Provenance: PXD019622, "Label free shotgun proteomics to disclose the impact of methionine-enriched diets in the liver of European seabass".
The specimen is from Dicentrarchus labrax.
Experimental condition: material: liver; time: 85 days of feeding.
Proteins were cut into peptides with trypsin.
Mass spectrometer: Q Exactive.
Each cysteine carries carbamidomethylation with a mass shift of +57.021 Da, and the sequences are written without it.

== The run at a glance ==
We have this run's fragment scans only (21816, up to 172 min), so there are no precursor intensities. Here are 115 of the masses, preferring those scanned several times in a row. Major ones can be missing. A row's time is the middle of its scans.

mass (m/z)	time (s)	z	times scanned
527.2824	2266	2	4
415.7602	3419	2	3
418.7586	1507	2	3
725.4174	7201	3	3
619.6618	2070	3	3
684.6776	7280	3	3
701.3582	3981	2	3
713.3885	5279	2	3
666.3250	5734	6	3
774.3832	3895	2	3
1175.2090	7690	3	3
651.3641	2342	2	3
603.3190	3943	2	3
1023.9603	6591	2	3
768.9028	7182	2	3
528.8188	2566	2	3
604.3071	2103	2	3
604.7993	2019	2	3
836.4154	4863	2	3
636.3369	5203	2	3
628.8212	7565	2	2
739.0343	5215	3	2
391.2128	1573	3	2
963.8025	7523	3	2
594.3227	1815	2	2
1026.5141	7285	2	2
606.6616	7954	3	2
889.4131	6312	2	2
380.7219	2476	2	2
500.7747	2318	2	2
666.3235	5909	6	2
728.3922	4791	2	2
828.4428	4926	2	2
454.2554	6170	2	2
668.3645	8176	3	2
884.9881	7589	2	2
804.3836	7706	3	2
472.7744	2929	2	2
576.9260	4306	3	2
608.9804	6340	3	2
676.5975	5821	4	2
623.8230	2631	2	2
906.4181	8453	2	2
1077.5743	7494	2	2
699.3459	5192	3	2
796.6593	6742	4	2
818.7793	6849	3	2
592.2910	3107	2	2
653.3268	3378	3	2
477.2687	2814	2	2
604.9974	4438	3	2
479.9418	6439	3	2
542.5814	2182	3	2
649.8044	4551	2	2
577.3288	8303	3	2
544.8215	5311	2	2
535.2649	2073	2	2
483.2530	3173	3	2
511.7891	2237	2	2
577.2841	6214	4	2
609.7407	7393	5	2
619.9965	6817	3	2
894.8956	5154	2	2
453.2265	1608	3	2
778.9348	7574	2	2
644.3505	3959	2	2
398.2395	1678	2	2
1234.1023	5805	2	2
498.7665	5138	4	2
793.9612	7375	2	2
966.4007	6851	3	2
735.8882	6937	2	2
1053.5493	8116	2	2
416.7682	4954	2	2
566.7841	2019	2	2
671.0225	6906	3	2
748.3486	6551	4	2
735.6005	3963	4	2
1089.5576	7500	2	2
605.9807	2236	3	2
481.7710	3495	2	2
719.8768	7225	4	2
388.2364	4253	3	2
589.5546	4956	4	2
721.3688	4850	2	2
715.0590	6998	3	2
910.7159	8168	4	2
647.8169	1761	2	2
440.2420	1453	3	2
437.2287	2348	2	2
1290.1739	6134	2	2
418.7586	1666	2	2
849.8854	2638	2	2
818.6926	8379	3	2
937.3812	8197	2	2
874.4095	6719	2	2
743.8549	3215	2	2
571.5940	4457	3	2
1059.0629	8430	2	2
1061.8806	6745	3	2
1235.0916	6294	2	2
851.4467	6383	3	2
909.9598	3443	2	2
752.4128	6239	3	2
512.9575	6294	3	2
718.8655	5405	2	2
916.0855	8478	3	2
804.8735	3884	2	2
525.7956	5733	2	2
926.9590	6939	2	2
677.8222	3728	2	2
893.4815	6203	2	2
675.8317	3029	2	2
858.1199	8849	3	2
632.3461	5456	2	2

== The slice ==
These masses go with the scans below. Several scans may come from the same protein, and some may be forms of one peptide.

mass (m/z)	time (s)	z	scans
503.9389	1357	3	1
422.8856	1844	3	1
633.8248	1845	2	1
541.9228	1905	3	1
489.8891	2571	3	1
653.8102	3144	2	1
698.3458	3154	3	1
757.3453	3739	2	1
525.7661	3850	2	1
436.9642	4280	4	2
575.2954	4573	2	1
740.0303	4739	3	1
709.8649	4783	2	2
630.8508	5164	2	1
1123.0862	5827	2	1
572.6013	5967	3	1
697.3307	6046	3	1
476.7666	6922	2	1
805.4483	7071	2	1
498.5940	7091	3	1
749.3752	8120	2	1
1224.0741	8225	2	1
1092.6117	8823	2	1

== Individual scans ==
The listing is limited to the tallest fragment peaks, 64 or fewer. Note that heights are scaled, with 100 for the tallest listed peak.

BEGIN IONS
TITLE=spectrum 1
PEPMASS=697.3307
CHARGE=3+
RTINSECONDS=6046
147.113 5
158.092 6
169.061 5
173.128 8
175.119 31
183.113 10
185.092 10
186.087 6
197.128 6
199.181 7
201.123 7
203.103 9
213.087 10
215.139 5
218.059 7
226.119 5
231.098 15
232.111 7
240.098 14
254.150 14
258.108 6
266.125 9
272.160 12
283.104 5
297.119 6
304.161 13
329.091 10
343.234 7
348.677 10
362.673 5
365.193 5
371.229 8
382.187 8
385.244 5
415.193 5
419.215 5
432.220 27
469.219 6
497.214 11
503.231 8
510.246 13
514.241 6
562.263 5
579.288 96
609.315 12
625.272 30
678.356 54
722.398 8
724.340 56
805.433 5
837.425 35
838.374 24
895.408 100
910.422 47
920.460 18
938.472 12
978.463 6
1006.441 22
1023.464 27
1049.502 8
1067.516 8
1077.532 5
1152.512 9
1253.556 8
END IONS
Assignments: {"175.12": "y1 +R", "304.16": "y2 +E", "432.22": "y3 +Q", "579.29": "y4 +F", "678.36": "y5 +V", "895.41": "y7 +GC", "1023.46": "y8 +Q", "1152.51": "y9 +E", "1253.56": "y10 +T", "213.09": "b2 +DP", "497.21": "b4 +FH", "625.27": "b5 +Q", "724.34": "b6 +V", "362.67": "b6(2+)", "837.43": "b7 +L", "419.22": "b7(2+)", "938.47": "b8 +T", "1067.52": "b9 +E", "158.09": "y1-NH3", "415.19": "y3-NH3", "562.26": "y4-NH3", "1006.44": "y8-NH3", "503.23": "y8-H2O(2+)", "920.46": "b8-H2O", "1049.50": "b9-H2O", "185.09": "a2", "469.22": "a4", "186.09": "int QG", "197.13": "int LT-H2O", "203.10": "int TE-CO", "215.14": "int LT", "218.06": "int GC", "231.10": "int TE", "240.10": "int EQ-H2O", "258.11": "int EQ", "266.13": "int HQ", "365.19": "int HQV", "382.19": "int PFH", "510.25": "int PFHQ", "609.32": "int PFHQV", "722.40": "int PFHQVL"}
Best hit: DPFHQVLTEQGCVFQER (confidence 99%)
From: Sarcosine dehydrogenase, mitochondrial (sardh, A0A8C4IHZ6)

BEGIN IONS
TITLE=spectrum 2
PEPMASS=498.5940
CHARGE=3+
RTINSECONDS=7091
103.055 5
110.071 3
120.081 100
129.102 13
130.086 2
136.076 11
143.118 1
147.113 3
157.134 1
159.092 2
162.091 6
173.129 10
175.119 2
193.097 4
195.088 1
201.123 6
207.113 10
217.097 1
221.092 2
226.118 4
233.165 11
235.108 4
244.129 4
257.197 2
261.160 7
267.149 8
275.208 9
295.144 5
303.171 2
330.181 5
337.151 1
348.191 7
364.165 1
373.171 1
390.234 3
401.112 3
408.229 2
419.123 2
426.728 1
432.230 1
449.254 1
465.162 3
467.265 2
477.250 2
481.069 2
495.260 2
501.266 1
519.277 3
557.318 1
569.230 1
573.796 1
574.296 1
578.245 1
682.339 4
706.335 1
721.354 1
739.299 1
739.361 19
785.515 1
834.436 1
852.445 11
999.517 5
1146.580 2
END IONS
Assignments: {"147.11": "y1 +K", "275.21": "y2 +K", "390.23": "y3 +D", "519.28": "y4 +E", "682.34": "y5 +Y", "739.36": "y6 +G", "852.45": "y7 +L", "426.73": "y7(2+)", "999.52": "y8 +F", "1146.58": "y9 +F", "573.80": "y9(2+)", "235.11": "b2 +FS", "348.19": "b3 +L", "495.26": "b4 +F", "129.10": "y1-H2O", "130.09": "y1-NH3", "257.20": "y2-H2O", "501.27": "y4-H2O", "721.35": "y6-H2O", "834.44": "y7-H2O", "217.10": "b2-H2O", "330.18": "b3-H2O", "477.25": "b4-H2O", "207.11": "a2", "467.27": "a4", "173.13": "int SL-CO", "193.10": "int GY-CO", "201.12": "int SL", "221.09": "int GY", "233.17": "int LF-CO", "244.13": "int DK", "261.16": "int LF", "267.15": "int FF-CO", "295.14": "int FF", "373.17": "int EDK", "408.23": "int LFF", "465.16": "int GYED", "120.08": "immonium F", "136.08": "immonium Y"}
Best hit: FSLFFLGYEDKK (confidence 99%)
From: Lactoylglutathione lyase (LOC127352050, A0A8C4H2L1)

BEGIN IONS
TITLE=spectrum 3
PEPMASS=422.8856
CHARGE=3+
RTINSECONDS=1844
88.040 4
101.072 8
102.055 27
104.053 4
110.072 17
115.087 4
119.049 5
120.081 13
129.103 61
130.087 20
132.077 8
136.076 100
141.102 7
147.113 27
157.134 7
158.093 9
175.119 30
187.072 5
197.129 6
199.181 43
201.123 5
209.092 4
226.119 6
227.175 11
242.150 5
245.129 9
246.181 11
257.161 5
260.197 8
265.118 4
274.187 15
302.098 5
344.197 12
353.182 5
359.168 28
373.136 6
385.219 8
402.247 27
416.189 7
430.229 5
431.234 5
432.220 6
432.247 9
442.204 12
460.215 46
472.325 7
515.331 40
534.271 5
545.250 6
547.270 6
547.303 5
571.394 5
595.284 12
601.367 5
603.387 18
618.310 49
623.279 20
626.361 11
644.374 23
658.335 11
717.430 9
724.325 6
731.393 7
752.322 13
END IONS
Assignments: {"175.12": "y1 +R", "274.19": "y2 +V", "402.25": "y3 +Q", "515.33": "y4 +L", "644.37": "y5 +E", "359.17": "b3 +RSD", "460.22": "b4 +T", "623.28": "b5 +Y", "752.32": "b6 +E", "158.09": "y1-NH3", "257.16": "y2-NH3", "385.22": "y3-NH3", "626.36": "y5-H2O", "442.20": "b4-H2O", "432.22": "a4", "595.28": "a5", "724.33": "a6", "242.15": "int LQ", "265.12": "int TY", "88.04": "immonium D", "101.07": "immonium Q", "102.06": "immonium E", "136.08": "immonium Y"}
Best hit: RSDTYELQVR (confidence 99%)
From: Dolichyl-diphosphooligosaccharide--protein glycosyltransferase subunit MAGT1 (LOC127375261, A0A8C4HUA2)

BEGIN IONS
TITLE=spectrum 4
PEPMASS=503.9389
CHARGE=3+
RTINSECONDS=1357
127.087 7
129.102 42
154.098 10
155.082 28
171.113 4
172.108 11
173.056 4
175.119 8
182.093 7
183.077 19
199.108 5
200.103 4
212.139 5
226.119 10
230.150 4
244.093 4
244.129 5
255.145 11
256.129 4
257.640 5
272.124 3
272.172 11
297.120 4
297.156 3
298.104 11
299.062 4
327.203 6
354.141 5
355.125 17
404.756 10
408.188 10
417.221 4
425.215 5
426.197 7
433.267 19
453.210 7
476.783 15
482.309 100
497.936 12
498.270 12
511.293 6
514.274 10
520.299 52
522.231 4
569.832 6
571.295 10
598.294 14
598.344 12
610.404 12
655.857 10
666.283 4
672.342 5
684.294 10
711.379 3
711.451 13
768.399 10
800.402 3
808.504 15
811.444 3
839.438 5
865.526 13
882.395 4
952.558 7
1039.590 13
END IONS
Assignments: {"175.12": "y1 +R", "272.17": "y2 +P", "482.31": "y4 +PL", "610.40": "y5 +K", "711.45": "y6 +T", "808.50": "y7 +P", "404.76": "y7(2+)", "865.53": "y8 +G", "433.27": "y8(2+)", "952.56": "y9 +S", "476.78": "y9(2+)", "1039.59": "y10 +S", "520.30": "y10(2+)", "569.83": "y11(2+) +V", "598.34": "y12(2+) +G", "655.86": "y13(2+) +D", "200.10": "b2 +QA", "255.15": "y2-NH3", "511.29": "y10-H2O(2+)", "182.09": "b2-H2O", "183.08": "b2-NH3", "297.12": "b3-H2O", "298.10": "b3-NH3", "354.14": "b4-H2O", "355.13": "b4-NH3", "453.21": "b5-H2O", "684.29": "b8-H2O", "882.40": "b10-H2O", "172.11": "a2", "497.94": "precursor-H2O(3+)", "127.09": "int GP-CO", "155.08": "int GP", "171.11": "int PT-CO", "173.06": "int DG", "199.11": "int PT", "212.14": "int TK-H2O", "226.12": "int GVS-H2O", "230.15": "int TK", "244.09": "int ADG", "244.13": "int GVS", "256.13": "int GPT", "272.12": "int DGV", "327.20": "int PTK", "498.27": "precursor-H2O(3+) iso1"}
Best hit: QADGVSSGPTKPLPR (confidence 99%)
From: Sarcosine dehydrogenase, mitochondrial (sardh, A0A8C4IHZ6)

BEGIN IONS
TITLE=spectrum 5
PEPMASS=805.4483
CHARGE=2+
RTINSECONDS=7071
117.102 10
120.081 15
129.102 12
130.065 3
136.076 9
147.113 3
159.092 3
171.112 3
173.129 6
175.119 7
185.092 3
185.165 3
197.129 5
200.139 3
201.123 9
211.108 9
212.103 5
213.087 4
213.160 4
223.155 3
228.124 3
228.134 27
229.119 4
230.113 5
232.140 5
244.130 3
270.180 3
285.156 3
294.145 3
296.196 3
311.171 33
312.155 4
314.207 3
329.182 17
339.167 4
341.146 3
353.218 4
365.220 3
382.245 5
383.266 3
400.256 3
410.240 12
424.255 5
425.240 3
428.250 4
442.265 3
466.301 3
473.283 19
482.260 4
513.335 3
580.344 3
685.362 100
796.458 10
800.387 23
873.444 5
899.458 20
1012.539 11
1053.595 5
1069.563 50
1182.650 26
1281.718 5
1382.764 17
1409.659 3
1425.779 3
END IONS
Assignments: {"175.12": "y1 +R", "232.14": "y2 +G", "473.28": "y4 +QL", "685.36": "y6 +PD", "800.39": "y7 +D", "899.46": "y8 +V", "1012.54": "y9 +L", "1069.56": "y10 +G", "1182.65": "y11 +L", "1281.72": "y12 +V", "1382.76": "y13 +T", "228.13": "b2 +VQ", "329.18": "b3 +T", "428.25": "b4 +V", "211.11": "b2-NH3", "311.17": "b3-H2O", "312.16": "b3-NH3", "410.24": "b4-H2O", "580.34": "b6-H2O", "200.14": "a2", "400.26": "a4", "171.11": "int LG", "173.13": "int TV-CO", "185.09": "int DP-CO", "185.17": "int VL-CO", "201.12": "int TV", "212.10": "int QT-H2O", "213.09": "int DP", "213.16": "int VL", "230.11": "int QT", "270.18": "int VLG", "296.20": "int TVL-H2O", "314.21": "int TVL", "341.15": "int PDQ", "383.27": "int VLGL", "425.24": "int LVDP", "442.27": "int QTVL"}
Best hit: VQTVLGLVDPDQLGR (confidence 99%)
From: N-acetyltaurine hydrolase (A0A8C4HB12)

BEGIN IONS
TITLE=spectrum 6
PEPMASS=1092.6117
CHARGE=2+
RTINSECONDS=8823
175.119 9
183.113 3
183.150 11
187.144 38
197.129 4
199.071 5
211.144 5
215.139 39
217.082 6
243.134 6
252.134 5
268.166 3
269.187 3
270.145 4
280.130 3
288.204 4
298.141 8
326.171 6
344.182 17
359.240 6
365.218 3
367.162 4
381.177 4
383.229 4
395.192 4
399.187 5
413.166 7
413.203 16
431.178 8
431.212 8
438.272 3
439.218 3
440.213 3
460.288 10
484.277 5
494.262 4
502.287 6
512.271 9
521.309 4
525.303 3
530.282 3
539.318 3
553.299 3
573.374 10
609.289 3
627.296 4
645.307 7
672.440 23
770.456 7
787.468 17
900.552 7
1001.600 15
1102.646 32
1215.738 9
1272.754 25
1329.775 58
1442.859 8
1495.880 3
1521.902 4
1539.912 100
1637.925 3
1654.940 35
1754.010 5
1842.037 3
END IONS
Assignments: {"175.12": "y1 +R", "288.20": "y2 +I", "359.24": "y3 +A", "460.29": "y4 +T", "573.37": "y5 +L", "672.44": "y6 +V", "787.47": "y7 +D", "900.55": "y8 +I", "1001.60": "y9 +T", "1102.65": "y10 +T", "1215.74": "y11 +L", "1272.75": "y12 +G", "1329.78": "y13 +G", "1442.86": "y14 +L", "1539.91": "y15 +P", "770.46": "y15(2+)", "1654.94": "y16 +D", "1754.01": "y17 +V", "215.14": "b2 +TL", "344.18": "b3 +E", "431.21": "b4 +S", "530.28": "b5 +V", "645.31": "b6 +D", "1521.90": "y15-H2O", "1637.93": "y16-NH3", "197.13": "b2-H2O", "326.17": "b3-H2O", "413.20": "b4-H2O", "512.27": "b5-H2O", "627.30": "b6-H2O", "187.14": "a2", "502.29": "a5", "183.15": "int PL-CO", "199.07": "int ES-H2O", "211.14": "int PL", "217.08": "int ES", "243.13": "int LE", "268.17": "int PLG", "399.19": "int SVDP", "431.18": "int ESVD", "438.27": "int PLGGL", "539.32": "int PLGGLT"}
Best hit: TLESVDPLGGLTTIDVLTAIR (confidence 99%)
From: Dynamin-1-like protein (dnm1l, A0A8C4IMG3)

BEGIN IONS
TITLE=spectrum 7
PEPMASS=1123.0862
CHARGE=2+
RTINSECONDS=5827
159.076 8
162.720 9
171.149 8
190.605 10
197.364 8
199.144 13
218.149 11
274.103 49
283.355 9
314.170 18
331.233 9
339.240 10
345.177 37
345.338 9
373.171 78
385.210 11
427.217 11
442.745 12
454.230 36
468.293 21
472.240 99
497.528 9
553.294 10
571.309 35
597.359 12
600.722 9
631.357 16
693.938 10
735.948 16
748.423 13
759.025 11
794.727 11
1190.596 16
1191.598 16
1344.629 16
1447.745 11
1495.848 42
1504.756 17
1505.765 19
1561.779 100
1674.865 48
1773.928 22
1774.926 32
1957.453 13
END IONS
Assignments: {"218.15": "y2 +AK", "331.23": "y3 +L", "468.29": "y4 +H", "631.36": "y5 +Y", "1190.60": "y10", "1447.75": "y13 +GSL", "1504.76": "y14 +G", "1561.78": "y15 +G", "1674.87": "y16 +I", "1773.93": "y17 +V", "159.08": "b2 +SA", "274.10": "b3 +D", "373.17": "b4 +V", "472.24": "b5 +V", "571.31": "b6 +V", "454.23": "b5-H2O", "553.29": "b6-H2O", "345.18": "a4", "171.15": "int VV-CO", "199.14": "int VV", "314.17": "int DVV", "385.21": "int ADVV", "1191.60": "y10 iso1", "1505.77": "y14 iso1", "1774.93": "y17 iso1"}
Best hit: SADVVVIGGGSLGCQTIYHLAK (confidence 99%)
From: Sarcosine dehydrogenase, mitochondrial (sardh, A0A8C4IHZ6)

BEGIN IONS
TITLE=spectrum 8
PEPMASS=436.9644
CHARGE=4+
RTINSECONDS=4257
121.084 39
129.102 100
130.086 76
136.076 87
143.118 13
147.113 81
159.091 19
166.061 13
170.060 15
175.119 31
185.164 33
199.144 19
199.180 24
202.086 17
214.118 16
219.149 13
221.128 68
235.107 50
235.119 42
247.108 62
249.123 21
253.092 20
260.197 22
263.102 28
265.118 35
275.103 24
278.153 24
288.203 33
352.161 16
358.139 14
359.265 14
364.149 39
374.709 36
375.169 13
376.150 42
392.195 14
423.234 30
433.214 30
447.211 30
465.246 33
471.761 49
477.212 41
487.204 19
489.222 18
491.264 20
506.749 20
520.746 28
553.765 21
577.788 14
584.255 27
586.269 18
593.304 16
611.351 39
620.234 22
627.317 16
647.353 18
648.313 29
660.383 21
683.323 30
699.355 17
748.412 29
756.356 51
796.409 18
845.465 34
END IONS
Assignments: {"147.11": "y1 +K", "260.20": "y2 +I", "359.27": "y3 +V", "611.35": "y5 +HD", "748.41": "y6 +H", "374.71": "y6(2+)", "845.47": "y7 +P", "423.23": "y7(2+)", "471.76": "y8(2+) +P", "129.10": "y1-H2O", "130.09": "y1-NH3", "275.10": "b2-H2O", "376.15": "b3-H2O", "265.12": "a2", "352.16": "int HDV", "364.15": "int TFD", "465.25": "int HDVI", "487.20": "int PHHD", "489.22": "int HHDV", "584.26": "int PPHHD", "586.27": "int PHHDV", "683.32": "int PPHHDV", "699.36": "int PHHDVI", "136.08": "immonium Y"}
Best hit: EYTFDFPPHHDVIK (confidence 99%)
From: Sarcosine dehydrogenase, mitochondrial (sardh, A0A8C4IHZ6)

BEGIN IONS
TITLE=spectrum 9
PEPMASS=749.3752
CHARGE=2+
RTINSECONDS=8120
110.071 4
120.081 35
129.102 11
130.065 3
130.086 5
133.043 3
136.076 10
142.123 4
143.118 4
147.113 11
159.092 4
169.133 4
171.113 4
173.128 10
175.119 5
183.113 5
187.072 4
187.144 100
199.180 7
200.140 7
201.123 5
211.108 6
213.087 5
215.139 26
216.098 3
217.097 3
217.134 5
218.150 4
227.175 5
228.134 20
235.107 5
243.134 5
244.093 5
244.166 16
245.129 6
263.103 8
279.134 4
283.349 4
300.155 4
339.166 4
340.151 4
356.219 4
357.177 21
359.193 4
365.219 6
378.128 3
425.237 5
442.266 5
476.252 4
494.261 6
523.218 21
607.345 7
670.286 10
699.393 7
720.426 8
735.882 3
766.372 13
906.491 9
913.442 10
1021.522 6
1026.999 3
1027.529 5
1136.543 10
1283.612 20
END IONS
Assignments: {"147.11": "y1 +K", "218.15": "y2 +A", "365.22": "y3 +F", "494.26": "y4 +E", "607.35": "y5 +L", "720.43": "y6 +L", "425.24": "y7(2+) +E", "906.49": "y8 +G", "1021.52": "y9 +D", "1136.54": "y10 +D", "1283.61": "y11 +F", "215.14": "b2 +TI", "129.10": "y1-H2O", "130.09": "y1-NH3", "200.14": "y2-H2O", "201.12": "y2-NH3", "476.25": "y4-H2O", "187.14": "a2", "187.07": "int GE", "199.18": "int LL-CO", "227.18": "int LL", "235.11": "int FD-CO", "243.13": "int EL", "263.10": "int FD", "300.16": "int GEL", "356.22": "int ELL", "378.13": "int FDD", "120.08": "immonium F"}
Best hit: TIFDDGELLEFAK (confidence 99%)
From: N-acetyltaurine hydrolase (A0A8C4HB12)

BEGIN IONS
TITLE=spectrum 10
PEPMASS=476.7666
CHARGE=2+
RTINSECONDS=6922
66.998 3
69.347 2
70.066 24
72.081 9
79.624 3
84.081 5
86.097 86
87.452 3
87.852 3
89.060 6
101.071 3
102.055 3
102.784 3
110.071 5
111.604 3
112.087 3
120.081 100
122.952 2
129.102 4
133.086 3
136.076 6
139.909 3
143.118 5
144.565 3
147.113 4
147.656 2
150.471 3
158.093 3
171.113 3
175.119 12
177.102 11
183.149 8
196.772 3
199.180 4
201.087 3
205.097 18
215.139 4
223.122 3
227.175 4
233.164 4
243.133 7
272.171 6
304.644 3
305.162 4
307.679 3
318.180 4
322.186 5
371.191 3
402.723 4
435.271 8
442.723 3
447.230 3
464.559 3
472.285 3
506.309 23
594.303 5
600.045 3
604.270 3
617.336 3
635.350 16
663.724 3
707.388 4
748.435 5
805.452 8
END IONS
Assignments: {"175.12": "y1 +R", "322.19": "y2 +F", "435.27": "y3 +I", "506.31": "y4 +A", "635.35": "y5 +E", "748.44": "y6 +L", "805.45": "y7 +G", "205.10": "b2 +FG", "318.18": "b3 +L", "158.09": "y1-NH3", "305.16": "y2-NH3", "617.34": "y5-H2O", "177.10": "a2", "143.12": "int GL-CO", "171.11": "int GL", "201.09": "int EA", "215.14": "int LE-CO", "243.13": "int LE", "371.19": "int GLEA", "86.10": "immonium L/I", "102.06": "immonium E", "112.09": "immonium R-NH3", "120.08": "immonium F"}
Best hit: FGLEAIFR (confidence 99%)
From: Sarcosine dehydrogenase, mitochondrial (sardh, A0A8C4IHZ6)

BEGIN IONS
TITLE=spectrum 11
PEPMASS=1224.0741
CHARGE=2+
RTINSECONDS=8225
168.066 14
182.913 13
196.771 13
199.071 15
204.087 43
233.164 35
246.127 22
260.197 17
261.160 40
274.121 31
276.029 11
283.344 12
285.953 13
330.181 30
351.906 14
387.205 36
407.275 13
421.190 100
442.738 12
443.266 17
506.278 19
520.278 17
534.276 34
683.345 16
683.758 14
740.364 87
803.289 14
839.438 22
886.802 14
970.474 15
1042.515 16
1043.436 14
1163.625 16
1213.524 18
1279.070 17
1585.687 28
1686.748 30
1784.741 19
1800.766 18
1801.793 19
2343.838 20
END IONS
Assignments: {"260.20": "y2 +IK", "520.28": "y4 +EM", "683.35": "y5 +Y", "740.36": "y6 +G", "839.44": "y7 +V", "970.47": "y8 +M", "1585.69": "y14", "1686.75": "y15 +T", "1800.77": "y16 +N", "261.16": "b2 +FI", "421.19": "b3 +C", "534.28": "b4 +L", "233.16": "a2", "506.28": "a4", "246.13": "int IC-CO", "274.12": "int IC", "387.21": "int ICL"}
Best hit: FICLLNTGDEDQAMVGYEMIK (confidence 99%)
From: Lamin B1 (lmnb1, A0A8P4JWV4)

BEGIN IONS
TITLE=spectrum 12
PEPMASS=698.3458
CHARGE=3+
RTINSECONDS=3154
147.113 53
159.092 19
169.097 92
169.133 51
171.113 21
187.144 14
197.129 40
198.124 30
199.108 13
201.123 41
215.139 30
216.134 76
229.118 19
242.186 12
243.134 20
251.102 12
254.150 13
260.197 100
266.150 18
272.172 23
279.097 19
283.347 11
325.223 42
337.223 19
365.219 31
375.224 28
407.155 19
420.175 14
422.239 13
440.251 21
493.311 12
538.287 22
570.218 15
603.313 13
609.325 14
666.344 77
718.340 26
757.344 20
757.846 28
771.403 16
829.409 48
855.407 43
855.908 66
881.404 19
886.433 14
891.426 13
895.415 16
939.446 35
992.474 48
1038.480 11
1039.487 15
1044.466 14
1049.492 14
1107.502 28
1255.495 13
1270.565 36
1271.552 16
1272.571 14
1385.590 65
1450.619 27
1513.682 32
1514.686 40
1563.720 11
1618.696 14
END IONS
Assignments: {"147.11": "y1 +K", "260.20": "y2 +I", "375.22": "y3 +D", "538.29": "y4 +Y", "609.33": "y5 +A", "666.34": "y6 +G", "829.41": "y7 +Y", "992.47": "y8 +Y", "1107.50": "y9 +D", "1270.57": "y10 +Y", "1385.59": "y11 +D", "1513.68": "y12 +K", "757.34": "y12(2+)", "855.41": "y14(2+) +PV", "939.45": "y16(2+) +PA", "216.13": "b2 +SK", "242.19": "y2-H2O", "198.12": "b2-H2O", "199.11": "b2-NH3", "169.10": "int PA", "169.13": "int PV-CO", "197.13": "int PV", "201.12": "int DI-CO", "229.12": "int DI", "251.10": "int DY-CO", "266.15": "int PAP", "279.10": "int DY", "325.22": "int PVK", "365.22": "int PAPV", "407.16": "int GAYD", "440.25": "int PVKD", "493.31": "int PAPVK", "603.31": "int PVKDY", "718.34": "int PVKDYD", "757.85": "y12(2+) iso1", "855.91": "y14(2+) iso1", "1514.69": "y12 iso1"}
Best hit: SKPAPVKDYDYYGAYDIK (confidence 99%)
From: Sarcosine dehydrogenase, mitochondrial (sardh, A0A8C4IHZ6)

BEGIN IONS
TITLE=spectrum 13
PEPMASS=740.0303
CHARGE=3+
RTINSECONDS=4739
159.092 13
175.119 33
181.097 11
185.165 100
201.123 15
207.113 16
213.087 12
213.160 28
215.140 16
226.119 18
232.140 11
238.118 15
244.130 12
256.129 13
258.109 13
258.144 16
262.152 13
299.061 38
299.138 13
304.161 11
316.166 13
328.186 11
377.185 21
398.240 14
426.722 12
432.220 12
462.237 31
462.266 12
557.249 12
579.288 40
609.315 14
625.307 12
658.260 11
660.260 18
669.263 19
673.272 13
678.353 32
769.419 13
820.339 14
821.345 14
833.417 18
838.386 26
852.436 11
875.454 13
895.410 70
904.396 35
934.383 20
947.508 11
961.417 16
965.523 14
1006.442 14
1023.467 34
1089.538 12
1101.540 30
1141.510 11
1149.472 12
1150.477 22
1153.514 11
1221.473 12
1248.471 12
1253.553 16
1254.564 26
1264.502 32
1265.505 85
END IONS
Compared with scan 1, the neutral mass is about 128.10 Da heavier. Recurring here: scan 1's y1, y2, y3, y4, y5, y7, y8 and y10. Moved by the same mass, divided by the ion's charge: scan 1's b4 to 625.31 (b5 here), b6 to 852.44 (b7 here), b6(2+) to 426.72 (b7(2+) here), b7 to 965.52 (b8 here).
Assignments: {"175.12": "y1 +R", "304.16": "y2 +E", "432.22": "y3 +Q", "579.29": "y4 +F", "678.35": "y5 +V", "838.39": "y6 +C", "895.41": "y7 +G", "1023.47": "y8 +Q", "1253.55": "y10 +TE", "244.13": "b2 +KD", "625.31": "b5 +PFH", "377.19": "b6(2+) +Q", "852.44": "b7 +V", "426.72": "b7(2+)", "965.52": "b8 +L", "1006.44": "y8-NH3", "226.12": "b2-H2O", "947.51": "b8-H2O", "609.32": "int PFHQV"}
Best hit: KDPFHQVLTEQGCVFQER (confidence 99%)
From: Sarcosine dehydrogenase, mitochondrial (sardh, A0A8C4IHZ6)

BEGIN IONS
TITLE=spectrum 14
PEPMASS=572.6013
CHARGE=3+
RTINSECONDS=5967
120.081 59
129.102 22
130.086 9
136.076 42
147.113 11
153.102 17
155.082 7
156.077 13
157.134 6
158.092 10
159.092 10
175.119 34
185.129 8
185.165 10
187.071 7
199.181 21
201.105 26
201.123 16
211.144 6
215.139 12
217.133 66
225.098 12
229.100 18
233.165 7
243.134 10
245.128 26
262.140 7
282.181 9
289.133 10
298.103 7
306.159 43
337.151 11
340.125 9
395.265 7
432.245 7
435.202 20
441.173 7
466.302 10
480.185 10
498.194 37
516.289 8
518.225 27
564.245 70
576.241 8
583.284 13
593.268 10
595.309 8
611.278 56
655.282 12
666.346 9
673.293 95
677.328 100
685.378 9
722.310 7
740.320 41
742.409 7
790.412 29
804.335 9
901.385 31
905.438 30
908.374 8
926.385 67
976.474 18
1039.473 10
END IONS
Assignments: {"175.12": "y1 +R", "306.16": "y2 +M", "435.20": "y3 +E", "564.25": "y4 +E", "677.33": "y5 +L", "790.41": "y6 +I", "905.44": "y7 +D", "976.47": "y8 +A", "225.10": "b2 +HS", "340.13": "b3 +D", "441.17": "b4 +T", "498.19": "b5 +G", "611.28": "b6 +L", "740.32": "b7 +E", "926.39": "b9 +AD", "1039.47": "b10 +I", "158.09": "y1-NH3", "289.13": "y2-NH3", "480.19": "b5-H2O", "593.27": "b6-H2O", "722.31": "b7-H2O", "908.37": "b9-H2O", "583.28": "a6", "187.07": "int AD", "215.14": "int LE-CO", "243.13": "int LE"}
Best hit: HSDTGLEADILEEMR (confidence 99%)
From: Interferon-induced protein with tetratricopeptide repeats 1-like (A0A8C4E7B8)

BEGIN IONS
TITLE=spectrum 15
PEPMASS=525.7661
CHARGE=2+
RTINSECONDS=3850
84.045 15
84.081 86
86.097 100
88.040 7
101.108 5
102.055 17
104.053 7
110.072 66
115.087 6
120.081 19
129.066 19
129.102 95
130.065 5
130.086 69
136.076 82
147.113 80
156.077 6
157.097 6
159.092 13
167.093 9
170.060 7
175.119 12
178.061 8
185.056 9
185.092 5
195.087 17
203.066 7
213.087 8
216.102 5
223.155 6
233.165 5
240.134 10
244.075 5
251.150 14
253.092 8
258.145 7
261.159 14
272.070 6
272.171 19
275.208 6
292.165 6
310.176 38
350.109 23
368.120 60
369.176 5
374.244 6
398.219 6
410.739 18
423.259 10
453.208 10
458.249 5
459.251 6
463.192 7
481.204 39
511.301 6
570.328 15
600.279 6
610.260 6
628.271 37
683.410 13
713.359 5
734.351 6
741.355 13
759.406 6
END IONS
Assignments: {"147.11": "y1 +K", "310.18": "y2 +Y", "423.26": "y3 +L", "570.33": "y4 +F", "683.41": "y5 +L", "410.74": "y6(2+) +H", "368.12": "b3 +DDH", "481.20": "b4 +L", "628.27": "b5 +F", "741.36": "b6 +L", "129.10": "y1-H2O", "130.09": "y1-NH3", "292.17": "y2-H2O", "459.25": "y7-H2O(2+)", "350.11": "b3-H2O", "463.19": "b4-H2O", "610.26": "b5-H2O", "88.04": "a1", "203.07": "a2", "453.21": "a4", "600.28": "a5", "713.36": "a6", "223.16": "int HL-CO", "233.17": "int LF-CO", "251.15": "int HL", "253.09": "int DH", "261.16": "int LF", "374.24": "int LFL", "398.22": "int HLF", "511.30": "int HLFL", "84.08": "immonium K-NH3", "86.10": "immonium L/I", "101.11": "immonium K", "110.07": "immonium H", "120.08": "immonium F", "136.08": "immonium Y"}
Best hit: DDHLFLYK (confidence 99%)
From: a variant or close relative of Hemopexin (Wap65, A1YTM9)

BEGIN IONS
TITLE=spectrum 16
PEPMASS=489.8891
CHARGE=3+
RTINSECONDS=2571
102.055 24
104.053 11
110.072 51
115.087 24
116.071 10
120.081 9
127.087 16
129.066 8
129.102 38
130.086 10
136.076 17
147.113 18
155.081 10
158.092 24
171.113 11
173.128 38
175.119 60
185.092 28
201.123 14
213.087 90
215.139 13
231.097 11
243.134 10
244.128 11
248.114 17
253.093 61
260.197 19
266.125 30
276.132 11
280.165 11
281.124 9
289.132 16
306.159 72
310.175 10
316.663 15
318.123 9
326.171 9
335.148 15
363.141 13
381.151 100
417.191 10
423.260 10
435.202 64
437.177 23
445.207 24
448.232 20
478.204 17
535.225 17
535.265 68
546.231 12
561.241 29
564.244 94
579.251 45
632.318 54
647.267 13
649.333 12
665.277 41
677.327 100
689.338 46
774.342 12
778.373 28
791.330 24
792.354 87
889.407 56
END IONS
Assignments: {"175.12": "y1 +R", "306.16": "y2 +M", "435.20": "y3 +E", "564.24": "y4 +E", "677.33": "y5 +L", "792.35": "y6 +D", "889.41": "y7 +P", "445.21": "y7(2+)", "129.07": "b2 +GA", "266.13": "b3 +H", "381.15": "b4 +D", "478.20": "b5 +P", "579.25": "b6 +T", "791.33": "b8 +PD", "158.09": "y1-NH3", "289.13": "y2-NH3", "417.19": "y3-H2O", "546.23": "y4-H2O", "774.34": "y6-H2O", "248.11": "b3-H2O", "363.14": "b4-H2O", "561.24": "b6-H2O", "281.12": "b6-H2O(2+)", "185.09": "int DP-CO", "213.09": "int DP", "215.14": "int LE-CO", "243.13": "int LE", "253.09": "int HD", "326.17": "int PDL", "102.06": "immonium E", "104.05": "immonium M", "110.07": "immonium H"}
Best hit: GAHDPTPDLEEMR (confidence 99%)
From: Solute carrier family 2 facilitated glucose transporter member 2 (GLUT-2, A8QIF7)

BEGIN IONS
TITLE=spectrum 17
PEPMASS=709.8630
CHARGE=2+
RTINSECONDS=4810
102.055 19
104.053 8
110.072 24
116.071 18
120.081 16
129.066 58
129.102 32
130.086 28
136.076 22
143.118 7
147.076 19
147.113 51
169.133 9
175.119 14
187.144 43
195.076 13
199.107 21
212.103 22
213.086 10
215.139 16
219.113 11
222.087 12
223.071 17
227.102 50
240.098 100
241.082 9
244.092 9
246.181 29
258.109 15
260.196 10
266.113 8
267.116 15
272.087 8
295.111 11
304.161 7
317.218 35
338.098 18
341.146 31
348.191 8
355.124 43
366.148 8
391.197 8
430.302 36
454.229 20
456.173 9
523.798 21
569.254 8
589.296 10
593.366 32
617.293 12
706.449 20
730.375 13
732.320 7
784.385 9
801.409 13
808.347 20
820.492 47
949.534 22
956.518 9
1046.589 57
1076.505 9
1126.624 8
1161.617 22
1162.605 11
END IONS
Assignments: {"147.11": "y1 +K", "246.18": "y2 +V", "317.22": "y3 +A", "430.30": "y4 +L", "593.37": "y5 +Y", "706.45": "y6 +L", "820.49": "y7 +N", "949.53": "y8 +E", "1046.59": "y9 +P", "523.80": "y9(2+)", "1161.62": "y10 +D", "258.11": "b2 +EQ", "129.10": "y1-H2O", "130.09": "y1-NH3", "240.10": "b2-H2O", "241.08": "b2-NH3", "355.12": "b3-H2O", "808.35": "b7-H2O", "102.06": "a1", "199.11": "int PE-CO", "213.09": "int DP", "227.10": "int PE", "244.09": "int QD", "341.15": "int QDP", "348.19": "int YLA", "391.20": "int NLY", "454.23": "int PENL", "456.17": "int DPEN", "617.29": "int PENLY", "730.38": "int PENLYL", "136.08": "immonium Y"}
Best hit: EQDPENLYLAVK (confidence 99%)
From: Interferon-induced protein with tetratricopeptide repeats 1-like (A0A8C4E7B8)

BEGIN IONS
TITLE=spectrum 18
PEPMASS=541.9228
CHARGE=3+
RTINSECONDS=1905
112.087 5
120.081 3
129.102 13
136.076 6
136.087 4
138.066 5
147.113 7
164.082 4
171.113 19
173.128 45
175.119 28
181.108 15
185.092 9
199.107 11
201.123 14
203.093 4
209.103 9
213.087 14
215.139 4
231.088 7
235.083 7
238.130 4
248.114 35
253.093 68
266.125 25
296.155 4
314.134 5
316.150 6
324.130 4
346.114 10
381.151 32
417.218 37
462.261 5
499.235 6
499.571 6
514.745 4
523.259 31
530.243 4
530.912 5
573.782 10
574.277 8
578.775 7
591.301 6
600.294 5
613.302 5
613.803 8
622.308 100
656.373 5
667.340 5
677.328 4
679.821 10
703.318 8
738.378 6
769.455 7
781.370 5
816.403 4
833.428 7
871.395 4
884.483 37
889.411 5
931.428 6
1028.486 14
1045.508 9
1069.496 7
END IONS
Relative to scan 16, the neutral mass is about 156.10 Da heavier. The peaks in common include scan 16's b3, b4 and y1. Shifted by that mass, divided by the ion's charge: scan 16's y2 to 462.26 (y3 here), y3 to 591.30 (y4 here), y5 to 833.43 (y6 here), y7 to 1045.51 (y8 here), y7(2+) to 523.26 (y8(2+) here).
Assignments: {"175.12": "y1 +R", "462.26": "y3 +MR", "591.30": "y4 +E", "296.16": "y4(2+)", "833.43": "y6 +LE", "417.22": "y6(2+)", "1045.51": "y8 +PD", "523.26": "y8(2+)", "573.78": "y9(2+) +T", "622.31": "y10(2+) +P", "679.82": "y11(2+) +D", "499.24": "y12(3+) +H", "266.13": "b3 +GAH", "381.15": "b4 +D", "574.28": "y4-NH3", "703.32": "y5-NH3", "816.40": "y6-NH3", "931.43": "y7-NH3", "1028.49": "y8-NH3", "514.75": "y8-NH3(2+)", "613.30": "y10-H2O(2+)", "248.11": "b3-H2O", "238.13": "a3", "171.11": "int PT-CO", "181.11": "int AH-CO", "185.09": "int DP-CO", "199.11": "int PT", "209.10": "int AH", "213.09": "int DP", "253.09": "int HD", "314.13": "int DPT", "324.13": "int AHD", "112.09": "immonium R-NH3", "499.57": "y12(3+) iso1", "613.80": "y10-H2O(2+) iso1"}
Best hit: GAHDPTPDLEEMRR (confidence 99%)
From: Solute carrier family 2 facilitated glucose transporter member 2 (GLUT-2, A8QIF7)
Likely co-fragmented peptide: TVDLSTHLAK (2+, m/z 542.80): y1 147.11, b2 201.12, b3 316.15, y6 656.37, y7 769.46, y8 884.48

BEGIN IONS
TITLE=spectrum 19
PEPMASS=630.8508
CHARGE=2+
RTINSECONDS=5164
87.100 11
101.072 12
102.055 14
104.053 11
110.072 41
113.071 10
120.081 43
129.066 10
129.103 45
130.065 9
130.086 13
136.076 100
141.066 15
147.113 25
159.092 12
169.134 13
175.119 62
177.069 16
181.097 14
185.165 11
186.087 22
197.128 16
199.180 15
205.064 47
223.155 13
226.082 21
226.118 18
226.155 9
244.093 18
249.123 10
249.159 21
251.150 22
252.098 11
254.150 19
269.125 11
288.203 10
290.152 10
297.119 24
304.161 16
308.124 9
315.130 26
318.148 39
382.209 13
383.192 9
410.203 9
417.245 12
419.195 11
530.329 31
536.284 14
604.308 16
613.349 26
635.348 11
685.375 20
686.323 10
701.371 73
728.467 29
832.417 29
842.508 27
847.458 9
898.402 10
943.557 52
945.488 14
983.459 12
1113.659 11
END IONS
Assignments: {"175.12": "y1 +R", "304.16": "y2 +E", "417.25": "y3 +L", "530.33": "y4 +L", "728.47": "y6 +VV", "842.51": "y7 +N", "943.56": "y8 +T", "1113.66": "y10 +GL", "205.06": "b2 +M(ox)G", "318.15": "b3 +L", "419.20": "b4 +T", "141.07": "b2-CH4SO", "254.15": "b3-CH4SO", "177.07": "a2", "290.15": "a3", "102.06": "immonium E", "104.05": "immonium M"}
Best hit: M(ox)GLTNVVLLER (confidence 99%)
From: Sarcosine dehydrogenase, mitochondrial (sardh, A0A8C4IHZ6)

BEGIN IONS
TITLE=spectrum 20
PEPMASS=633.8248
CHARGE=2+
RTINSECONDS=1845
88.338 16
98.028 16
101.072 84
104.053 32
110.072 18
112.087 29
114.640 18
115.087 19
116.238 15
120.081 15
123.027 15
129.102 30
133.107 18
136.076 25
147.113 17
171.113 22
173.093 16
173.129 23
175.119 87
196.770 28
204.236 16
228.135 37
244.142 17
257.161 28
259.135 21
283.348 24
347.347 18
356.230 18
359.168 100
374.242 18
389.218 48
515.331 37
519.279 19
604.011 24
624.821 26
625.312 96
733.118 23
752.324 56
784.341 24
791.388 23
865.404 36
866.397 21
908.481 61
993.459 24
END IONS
The same neutral mass as scan 3, in a different charge state and at about the same time. The peaks in common include scan 3's b3, b6, y1 and y4.
Assignments: {"175.12": "y1 +R", "515.33": "y4 +LQV", "908.48": "y7 +TYE", "244.14": "b2 +RS", "359.17": "b3 +D", "752.32": "b6 +TYE", "865.40": "b7 +L", "993.46": "b8 +Q", "257.16": "y2-NH3", "624.82": "precursor-H2O(2+)", "625.31": "precursor-NH3(2+)", "228.14": "int QV", "101.07": "immonium Q", "112.09": "immonium R-NH3", "136.08": "immonium Y"}
Best hit: RSDTYELQVR (confidence 99%)
From: Dolichyl-diphosphooligosaccharide--protein glycosyltransferase subunit MAGT1 (LOC127375261, A0A8C4HUA2)

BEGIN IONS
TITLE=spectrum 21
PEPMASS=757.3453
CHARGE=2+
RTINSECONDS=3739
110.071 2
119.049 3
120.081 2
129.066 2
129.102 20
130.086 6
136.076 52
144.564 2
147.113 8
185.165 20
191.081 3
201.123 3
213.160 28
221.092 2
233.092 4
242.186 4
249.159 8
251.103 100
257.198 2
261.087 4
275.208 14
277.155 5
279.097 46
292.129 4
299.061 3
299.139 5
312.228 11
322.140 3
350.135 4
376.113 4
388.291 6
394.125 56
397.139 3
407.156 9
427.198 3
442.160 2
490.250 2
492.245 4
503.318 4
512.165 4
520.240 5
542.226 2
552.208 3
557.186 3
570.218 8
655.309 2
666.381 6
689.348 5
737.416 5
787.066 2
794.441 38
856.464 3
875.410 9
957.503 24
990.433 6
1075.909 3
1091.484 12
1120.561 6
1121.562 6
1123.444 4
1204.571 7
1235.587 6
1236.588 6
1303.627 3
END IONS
Assignments: {"147.11": "y1 +K", "275.21": "y2 +K", "388.29": "y3 +I", "503.32": "y4 +D", "666.38": "y5 +Y", "737.42": "y6 +A", "794.44": "y7 +G", "957.50": "y8 +Y", "1120.56": "y9 +Y", "1235.59": "y10 +D", "279.10": "b2 +DY", "394.13": "b3 +D", "557.19": "b4 +Y", "129.10": "y1-H2O", "130.09": "y1-NH3", "257.20": "y2-H2O", "261.09": "b2-H2O", "376.11": "b3-H2O", "251.10": "a2", "129.07": "int GA", "221.09": "int YG", "242.19": "int IK", "292.13": "int YGA", "350.14": "int AYD", "407.16": "int GAYD", "442.16": "int YDY", "136.08": "immonium Y", "1121.56": "y9 iso1", "1236.59": "y10 iso1"}
Best hit: DYDYYGAYDIKK (confidence 99%)
From: Sarcosine dehydrogenase, mitochondrial (sardh, A0A8C4IHZ6)

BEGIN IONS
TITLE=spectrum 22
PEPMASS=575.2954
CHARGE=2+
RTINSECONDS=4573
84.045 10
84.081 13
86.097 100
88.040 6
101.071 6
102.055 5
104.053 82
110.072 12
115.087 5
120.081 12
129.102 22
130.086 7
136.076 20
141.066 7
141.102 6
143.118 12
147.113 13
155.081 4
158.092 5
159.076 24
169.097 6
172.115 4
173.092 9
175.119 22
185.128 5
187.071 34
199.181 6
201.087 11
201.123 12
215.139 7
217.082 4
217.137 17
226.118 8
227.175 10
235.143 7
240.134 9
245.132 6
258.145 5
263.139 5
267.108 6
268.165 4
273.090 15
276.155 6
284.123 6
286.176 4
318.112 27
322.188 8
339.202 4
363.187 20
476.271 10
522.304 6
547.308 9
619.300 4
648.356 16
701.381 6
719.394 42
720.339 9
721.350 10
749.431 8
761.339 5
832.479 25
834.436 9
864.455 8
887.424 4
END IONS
Assignments: {"147.11": "y1 +K", "276.16": "y2 +E", "363.19": "y3 +S", "476.27": "y4 +L", "547.31": "y5 +A", "648.36": "y6 +T", "719.39": "y7 +A", "832.48": "y8 +L", "187.07": "b2 +DA", "318.11": "b3 +M", "129.10": "y1-H2O", "130.09": "y1-NH3", "258.15": "y2-H2O", "701.38": "y7-H2O", "88.04": "a1", "159.08": "a2", "155.08": "int AT-H2O", "173.09": "int AT", "185.13": "int LA", "201.12": "int LS", "217.08": "int SE", "217.14": "int ML-CO", "245.13": "int ML", "268.17": "int LAT-H2O", "286.18": "int LAT", "84.05": "immonium E-H2O", "84.08": "immonium K-NH3", "86.10": "immonium L/I", "102.06": "immonium E", "104.05": "immonium M"}
Best hit: DAMLATALSEK (confidence 99%)
From: Lamin B1 (lmnb1, A0A8P4JWV4)

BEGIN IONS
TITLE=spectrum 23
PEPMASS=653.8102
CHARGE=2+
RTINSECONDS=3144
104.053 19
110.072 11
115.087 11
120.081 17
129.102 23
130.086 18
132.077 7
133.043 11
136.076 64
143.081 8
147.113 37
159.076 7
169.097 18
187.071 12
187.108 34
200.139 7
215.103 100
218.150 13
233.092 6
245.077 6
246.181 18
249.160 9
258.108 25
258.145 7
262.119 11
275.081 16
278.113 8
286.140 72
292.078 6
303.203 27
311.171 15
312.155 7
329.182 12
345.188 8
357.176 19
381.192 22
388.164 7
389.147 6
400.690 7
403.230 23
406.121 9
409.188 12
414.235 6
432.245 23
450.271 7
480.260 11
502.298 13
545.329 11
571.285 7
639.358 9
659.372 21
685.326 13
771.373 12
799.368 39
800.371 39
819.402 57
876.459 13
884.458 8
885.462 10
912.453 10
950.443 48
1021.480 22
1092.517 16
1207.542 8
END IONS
Assignments: {"147.11": "y1 +K", "246.18": "y2 +V", "303.20": "y3 +G", "432.25": "y4 +E", "545.33": "y5 +I", "659.37": "y6 +N", "819.40": "y7 +C", "950.44": "y8 +M", "1021.48": "y9 +A", "1092.52": "y10 +A", "1207.54": "y11 +D", "215.10": "b2 +VD", "286.14": "b3 +A", "357.18": "b4 +A", "129.10": "y1-H2O", "130.09": "y1-NH3", "414.24": "y4-H2O", "187.11": "a2", "258.15": "a3", "329.18": "a4", "115.09": "int AA-CO", "143.08": "int AA", "159.08": "int DA-CO", "187.07": "int DA", "258.11": "int DAA", "275.08": "int CN", "292.08": "int MC", "388.16": "int CNI", "389.15": "int DAAM", "406.12": "int MCN", "104.05": "immonium M", "133.04": "immonium C(cam)"}
Best hit: VDAAMCNIEGVK (confidence 99%)
From: Hemopexin (Wap65, A1YTM9)

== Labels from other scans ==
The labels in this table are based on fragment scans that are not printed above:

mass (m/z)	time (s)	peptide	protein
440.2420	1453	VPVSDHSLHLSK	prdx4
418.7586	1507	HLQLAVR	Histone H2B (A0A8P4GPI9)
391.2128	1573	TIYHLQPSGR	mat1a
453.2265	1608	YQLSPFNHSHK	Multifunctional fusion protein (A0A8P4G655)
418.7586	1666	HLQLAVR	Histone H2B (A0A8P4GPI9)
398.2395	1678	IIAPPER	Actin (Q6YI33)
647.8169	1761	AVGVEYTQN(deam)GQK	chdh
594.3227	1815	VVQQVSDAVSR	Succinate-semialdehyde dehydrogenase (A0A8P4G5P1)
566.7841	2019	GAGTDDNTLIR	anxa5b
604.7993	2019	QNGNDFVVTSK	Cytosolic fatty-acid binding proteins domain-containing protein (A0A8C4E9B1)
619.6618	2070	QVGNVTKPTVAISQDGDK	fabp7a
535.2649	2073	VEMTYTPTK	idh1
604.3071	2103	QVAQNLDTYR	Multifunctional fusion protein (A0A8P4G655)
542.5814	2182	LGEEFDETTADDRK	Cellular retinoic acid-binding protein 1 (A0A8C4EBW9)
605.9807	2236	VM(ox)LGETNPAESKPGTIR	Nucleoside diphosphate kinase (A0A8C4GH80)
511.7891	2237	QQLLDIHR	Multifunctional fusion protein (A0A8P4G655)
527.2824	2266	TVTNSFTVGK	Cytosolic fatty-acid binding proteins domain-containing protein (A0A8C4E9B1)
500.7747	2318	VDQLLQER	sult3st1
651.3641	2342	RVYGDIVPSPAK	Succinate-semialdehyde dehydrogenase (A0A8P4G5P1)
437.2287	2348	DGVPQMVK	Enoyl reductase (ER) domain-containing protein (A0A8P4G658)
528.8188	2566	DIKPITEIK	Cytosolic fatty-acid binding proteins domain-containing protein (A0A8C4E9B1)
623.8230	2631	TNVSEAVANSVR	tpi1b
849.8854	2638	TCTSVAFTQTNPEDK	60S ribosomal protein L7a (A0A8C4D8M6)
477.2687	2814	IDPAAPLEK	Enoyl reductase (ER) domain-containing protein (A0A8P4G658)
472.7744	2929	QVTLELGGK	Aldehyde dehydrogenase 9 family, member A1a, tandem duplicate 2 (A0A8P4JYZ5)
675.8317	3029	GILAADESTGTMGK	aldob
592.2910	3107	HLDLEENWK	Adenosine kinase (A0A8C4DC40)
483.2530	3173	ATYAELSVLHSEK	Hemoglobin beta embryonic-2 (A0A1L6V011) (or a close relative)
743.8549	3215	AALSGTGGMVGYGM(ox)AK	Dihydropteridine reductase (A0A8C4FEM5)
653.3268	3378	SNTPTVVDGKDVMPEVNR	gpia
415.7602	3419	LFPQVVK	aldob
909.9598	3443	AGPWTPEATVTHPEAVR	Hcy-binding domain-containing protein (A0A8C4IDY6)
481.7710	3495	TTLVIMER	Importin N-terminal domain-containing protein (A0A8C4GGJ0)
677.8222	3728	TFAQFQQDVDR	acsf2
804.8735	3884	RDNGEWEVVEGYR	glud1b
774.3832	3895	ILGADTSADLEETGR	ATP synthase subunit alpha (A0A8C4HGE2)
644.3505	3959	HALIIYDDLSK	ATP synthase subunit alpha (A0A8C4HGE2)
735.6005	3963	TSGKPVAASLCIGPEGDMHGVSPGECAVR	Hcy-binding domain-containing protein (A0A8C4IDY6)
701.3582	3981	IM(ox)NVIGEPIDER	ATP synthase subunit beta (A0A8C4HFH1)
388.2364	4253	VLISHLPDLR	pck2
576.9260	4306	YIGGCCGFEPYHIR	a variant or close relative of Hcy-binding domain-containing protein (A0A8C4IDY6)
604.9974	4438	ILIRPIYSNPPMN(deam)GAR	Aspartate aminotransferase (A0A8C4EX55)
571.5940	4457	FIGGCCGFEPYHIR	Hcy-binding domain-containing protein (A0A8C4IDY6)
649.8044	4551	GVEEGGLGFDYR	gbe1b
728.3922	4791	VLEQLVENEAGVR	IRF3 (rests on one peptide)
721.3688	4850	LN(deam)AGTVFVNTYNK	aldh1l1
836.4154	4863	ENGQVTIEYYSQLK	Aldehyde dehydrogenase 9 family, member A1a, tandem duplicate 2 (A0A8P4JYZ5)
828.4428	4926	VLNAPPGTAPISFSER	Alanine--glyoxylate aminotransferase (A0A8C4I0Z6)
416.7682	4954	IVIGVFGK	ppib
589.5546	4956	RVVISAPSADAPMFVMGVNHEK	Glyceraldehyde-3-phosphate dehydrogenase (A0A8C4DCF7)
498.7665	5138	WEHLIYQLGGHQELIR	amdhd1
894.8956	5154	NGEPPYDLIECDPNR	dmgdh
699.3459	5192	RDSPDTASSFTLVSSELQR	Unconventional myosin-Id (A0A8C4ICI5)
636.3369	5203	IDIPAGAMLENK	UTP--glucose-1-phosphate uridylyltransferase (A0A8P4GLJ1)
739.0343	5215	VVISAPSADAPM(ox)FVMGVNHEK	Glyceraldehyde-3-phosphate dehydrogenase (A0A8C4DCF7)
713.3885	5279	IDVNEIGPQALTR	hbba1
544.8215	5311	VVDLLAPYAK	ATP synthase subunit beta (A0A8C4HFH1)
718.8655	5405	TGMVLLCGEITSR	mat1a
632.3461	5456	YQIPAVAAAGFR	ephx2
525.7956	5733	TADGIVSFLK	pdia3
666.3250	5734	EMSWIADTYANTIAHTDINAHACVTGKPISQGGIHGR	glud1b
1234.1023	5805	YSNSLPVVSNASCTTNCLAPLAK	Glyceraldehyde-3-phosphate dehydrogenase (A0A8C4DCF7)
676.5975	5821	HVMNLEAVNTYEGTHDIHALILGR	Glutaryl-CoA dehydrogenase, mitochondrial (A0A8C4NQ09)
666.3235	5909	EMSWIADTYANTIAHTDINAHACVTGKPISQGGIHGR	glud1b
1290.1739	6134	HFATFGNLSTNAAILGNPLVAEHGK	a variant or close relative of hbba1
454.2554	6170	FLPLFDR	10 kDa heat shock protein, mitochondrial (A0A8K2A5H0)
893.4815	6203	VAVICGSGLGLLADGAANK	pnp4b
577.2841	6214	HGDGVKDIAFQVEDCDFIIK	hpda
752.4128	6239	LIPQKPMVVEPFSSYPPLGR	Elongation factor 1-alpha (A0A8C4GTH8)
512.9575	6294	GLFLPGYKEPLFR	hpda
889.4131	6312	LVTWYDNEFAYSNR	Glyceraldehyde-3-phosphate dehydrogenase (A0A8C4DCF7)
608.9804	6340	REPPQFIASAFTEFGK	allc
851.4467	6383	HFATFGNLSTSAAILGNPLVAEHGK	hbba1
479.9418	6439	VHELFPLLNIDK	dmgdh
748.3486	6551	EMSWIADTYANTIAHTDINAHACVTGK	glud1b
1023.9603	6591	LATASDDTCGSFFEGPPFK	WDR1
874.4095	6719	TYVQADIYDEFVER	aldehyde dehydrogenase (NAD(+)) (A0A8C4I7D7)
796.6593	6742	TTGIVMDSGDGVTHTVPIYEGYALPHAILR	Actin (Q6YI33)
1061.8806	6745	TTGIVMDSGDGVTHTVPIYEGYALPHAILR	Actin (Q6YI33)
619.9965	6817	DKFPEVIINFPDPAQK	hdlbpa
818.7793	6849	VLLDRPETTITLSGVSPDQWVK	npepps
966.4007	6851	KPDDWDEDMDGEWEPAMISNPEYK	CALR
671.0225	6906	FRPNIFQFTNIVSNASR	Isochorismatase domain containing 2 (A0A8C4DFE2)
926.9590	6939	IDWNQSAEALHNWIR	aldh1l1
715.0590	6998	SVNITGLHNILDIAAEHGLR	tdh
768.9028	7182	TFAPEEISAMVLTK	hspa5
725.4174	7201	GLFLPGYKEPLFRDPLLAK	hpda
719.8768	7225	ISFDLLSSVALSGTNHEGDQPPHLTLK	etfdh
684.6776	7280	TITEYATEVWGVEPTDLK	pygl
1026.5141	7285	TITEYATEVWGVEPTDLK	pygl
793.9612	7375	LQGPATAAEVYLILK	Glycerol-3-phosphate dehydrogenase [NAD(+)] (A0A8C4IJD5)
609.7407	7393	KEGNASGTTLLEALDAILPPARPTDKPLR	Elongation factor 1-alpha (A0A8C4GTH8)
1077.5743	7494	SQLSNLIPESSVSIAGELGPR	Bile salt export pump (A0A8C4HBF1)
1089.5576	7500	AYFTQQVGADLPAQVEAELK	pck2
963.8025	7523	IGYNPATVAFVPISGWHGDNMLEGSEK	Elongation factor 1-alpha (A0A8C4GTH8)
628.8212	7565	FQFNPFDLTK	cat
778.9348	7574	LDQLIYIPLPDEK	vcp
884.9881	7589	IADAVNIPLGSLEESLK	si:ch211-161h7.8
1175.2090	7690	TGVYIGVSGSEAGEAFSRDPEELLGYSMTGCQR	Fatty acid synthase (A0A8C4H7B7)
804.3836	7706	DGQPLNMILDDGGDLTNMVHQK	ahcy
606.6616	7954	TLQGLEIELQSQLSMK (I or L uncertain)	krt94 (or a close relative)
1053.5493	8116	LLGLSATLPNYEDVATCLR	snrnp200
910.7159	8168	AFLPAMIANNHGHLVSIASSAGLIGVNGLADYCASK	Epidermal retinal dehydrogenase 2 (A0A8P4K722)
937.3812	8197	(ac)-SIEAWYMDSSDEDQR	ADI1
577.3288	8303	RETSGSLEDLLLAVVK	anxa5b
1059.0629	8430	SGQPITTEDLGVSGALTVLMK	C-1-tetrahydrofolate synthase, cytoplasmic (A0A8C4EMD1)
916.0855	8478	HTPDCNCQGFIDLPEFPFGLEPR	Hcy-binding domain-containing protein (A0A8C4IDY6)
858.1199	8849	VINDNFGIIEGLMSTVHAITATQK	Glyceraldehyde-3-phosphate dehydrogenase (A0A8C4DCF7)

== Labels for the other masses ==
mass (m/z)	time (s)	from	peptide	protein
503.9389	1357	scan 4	QADGVSSGPTKPLPR	sardh
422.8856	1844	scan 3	RSDTYELQVR	Dolichyl-diphosphooligosaccharide--protein glycosyltransferase subunit MAGT1 (A0A8C4HUA2)
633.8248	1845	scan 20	RSDTYELQVR	Dolichyl-diphosphooligosaccharide--protein glycosyltransferase subunit MAGT1 (A0A8C4HUA2)
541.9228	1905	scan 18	GAHDPTPDLEEMRR	GLUT-2
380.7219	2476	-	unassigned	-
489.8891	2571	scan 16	GAHDPTPDLEEMR	GLUT-2
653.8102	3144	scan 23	VDAAMCNIEGVK	Wap65
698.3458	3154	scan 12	SKPAPVKDYDYYGAYDIK	sardh
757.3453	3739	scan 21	DYDYYGAYDIKK	sardh
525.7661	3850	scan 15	DDHLFLYK	a variant or close relative of Wap65
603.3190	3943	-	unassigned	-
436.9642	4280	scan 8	EYTFDFPPHHDVIK	sardh
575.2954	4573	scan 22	DAMLATALSEK	lmnb1
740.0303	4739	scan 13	KDPFHQVLTEQGCVFQER	sardh
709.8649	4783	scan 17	EQDPENLYLAVK	Interferon-induced protein with tetratricopeptide repeats 1-like (A0A8C4E7B8)
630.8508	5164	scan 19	M(ox)GLTNVVLLER	sardh
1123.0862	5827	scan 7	SADVVVIGGGSLGCQTIYHLAK	sardh
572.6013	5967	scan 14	HSDTGLEADILEEMR	Interferon-induced protein with tetratricopeptide repeats 1-like (A0A8C4E7B8)
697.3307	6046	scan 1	DPFHQVLTEQGCVFQER	sardh
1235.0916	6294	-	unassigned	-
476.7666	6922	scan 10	FGLEAIFR	sardh
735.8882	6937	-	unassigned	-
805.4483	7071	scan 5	VQTVLGLVDPDQLGR	N-acetyltaurine hydrolase (A0A8C4HB12)
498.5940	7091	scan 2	FSLFFLGYEDKK	Lactoylglutathione lyase (A0A8C4H2L1)
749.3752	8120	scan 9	TIFDDGELLEFAK	N-acetyltaurine hydrolase (A0A8C4HB12)
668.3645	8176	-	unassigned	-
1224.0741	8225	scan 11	FICLLNTGDEDQAMVGYEMIK	lmnb1
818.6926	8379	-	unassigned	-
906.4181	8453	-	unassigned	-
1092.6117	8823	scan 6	TLESVDPLGGLTTIDVLTAIR	dnm1l

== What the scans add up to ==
- Scans 1, 4, 7, 8, 10, 12, 13, 19 and 21: 9 peptides of Sarcosine dehydrogenase, mitochondrial (sardh, A0A8C4IHZ6). These scans cover residues 48-95, 482-499, 511-529, 542-555 and 834-841 of its 916 residues.
- Scans 5 and 9: 2 peptides of N-acetyltaurine hydrolase (A0A8C4HB12). These scans cover residues 8-22 and 234-246 of its 317 residues.
- Scans 11 and 22: 2 peptides of Lamin B1 (lmnb1, A0A8P4JWV4). These scans cover residues 143-153 and 451-471 of its 584 residues.
- Scans 14 and 17: 2 peptides of Interferon-induced protein with tetratricopeptide repeats 1-like (A0A8C4E7B8). These scans cover residues 189-203 and 207-218 of its 436 residues.
- Scans 15 and 23: 2 peptides of Hemopexin (Wap65, A1YTM9) or of its close relatives.
- Scans 16 and 18: 2 peptides of Solute carrier family 2 facilitated glucose transporter member 2 (GLUT-2, A8QIF7). These scans cover residues 248-261 of its 507 residues.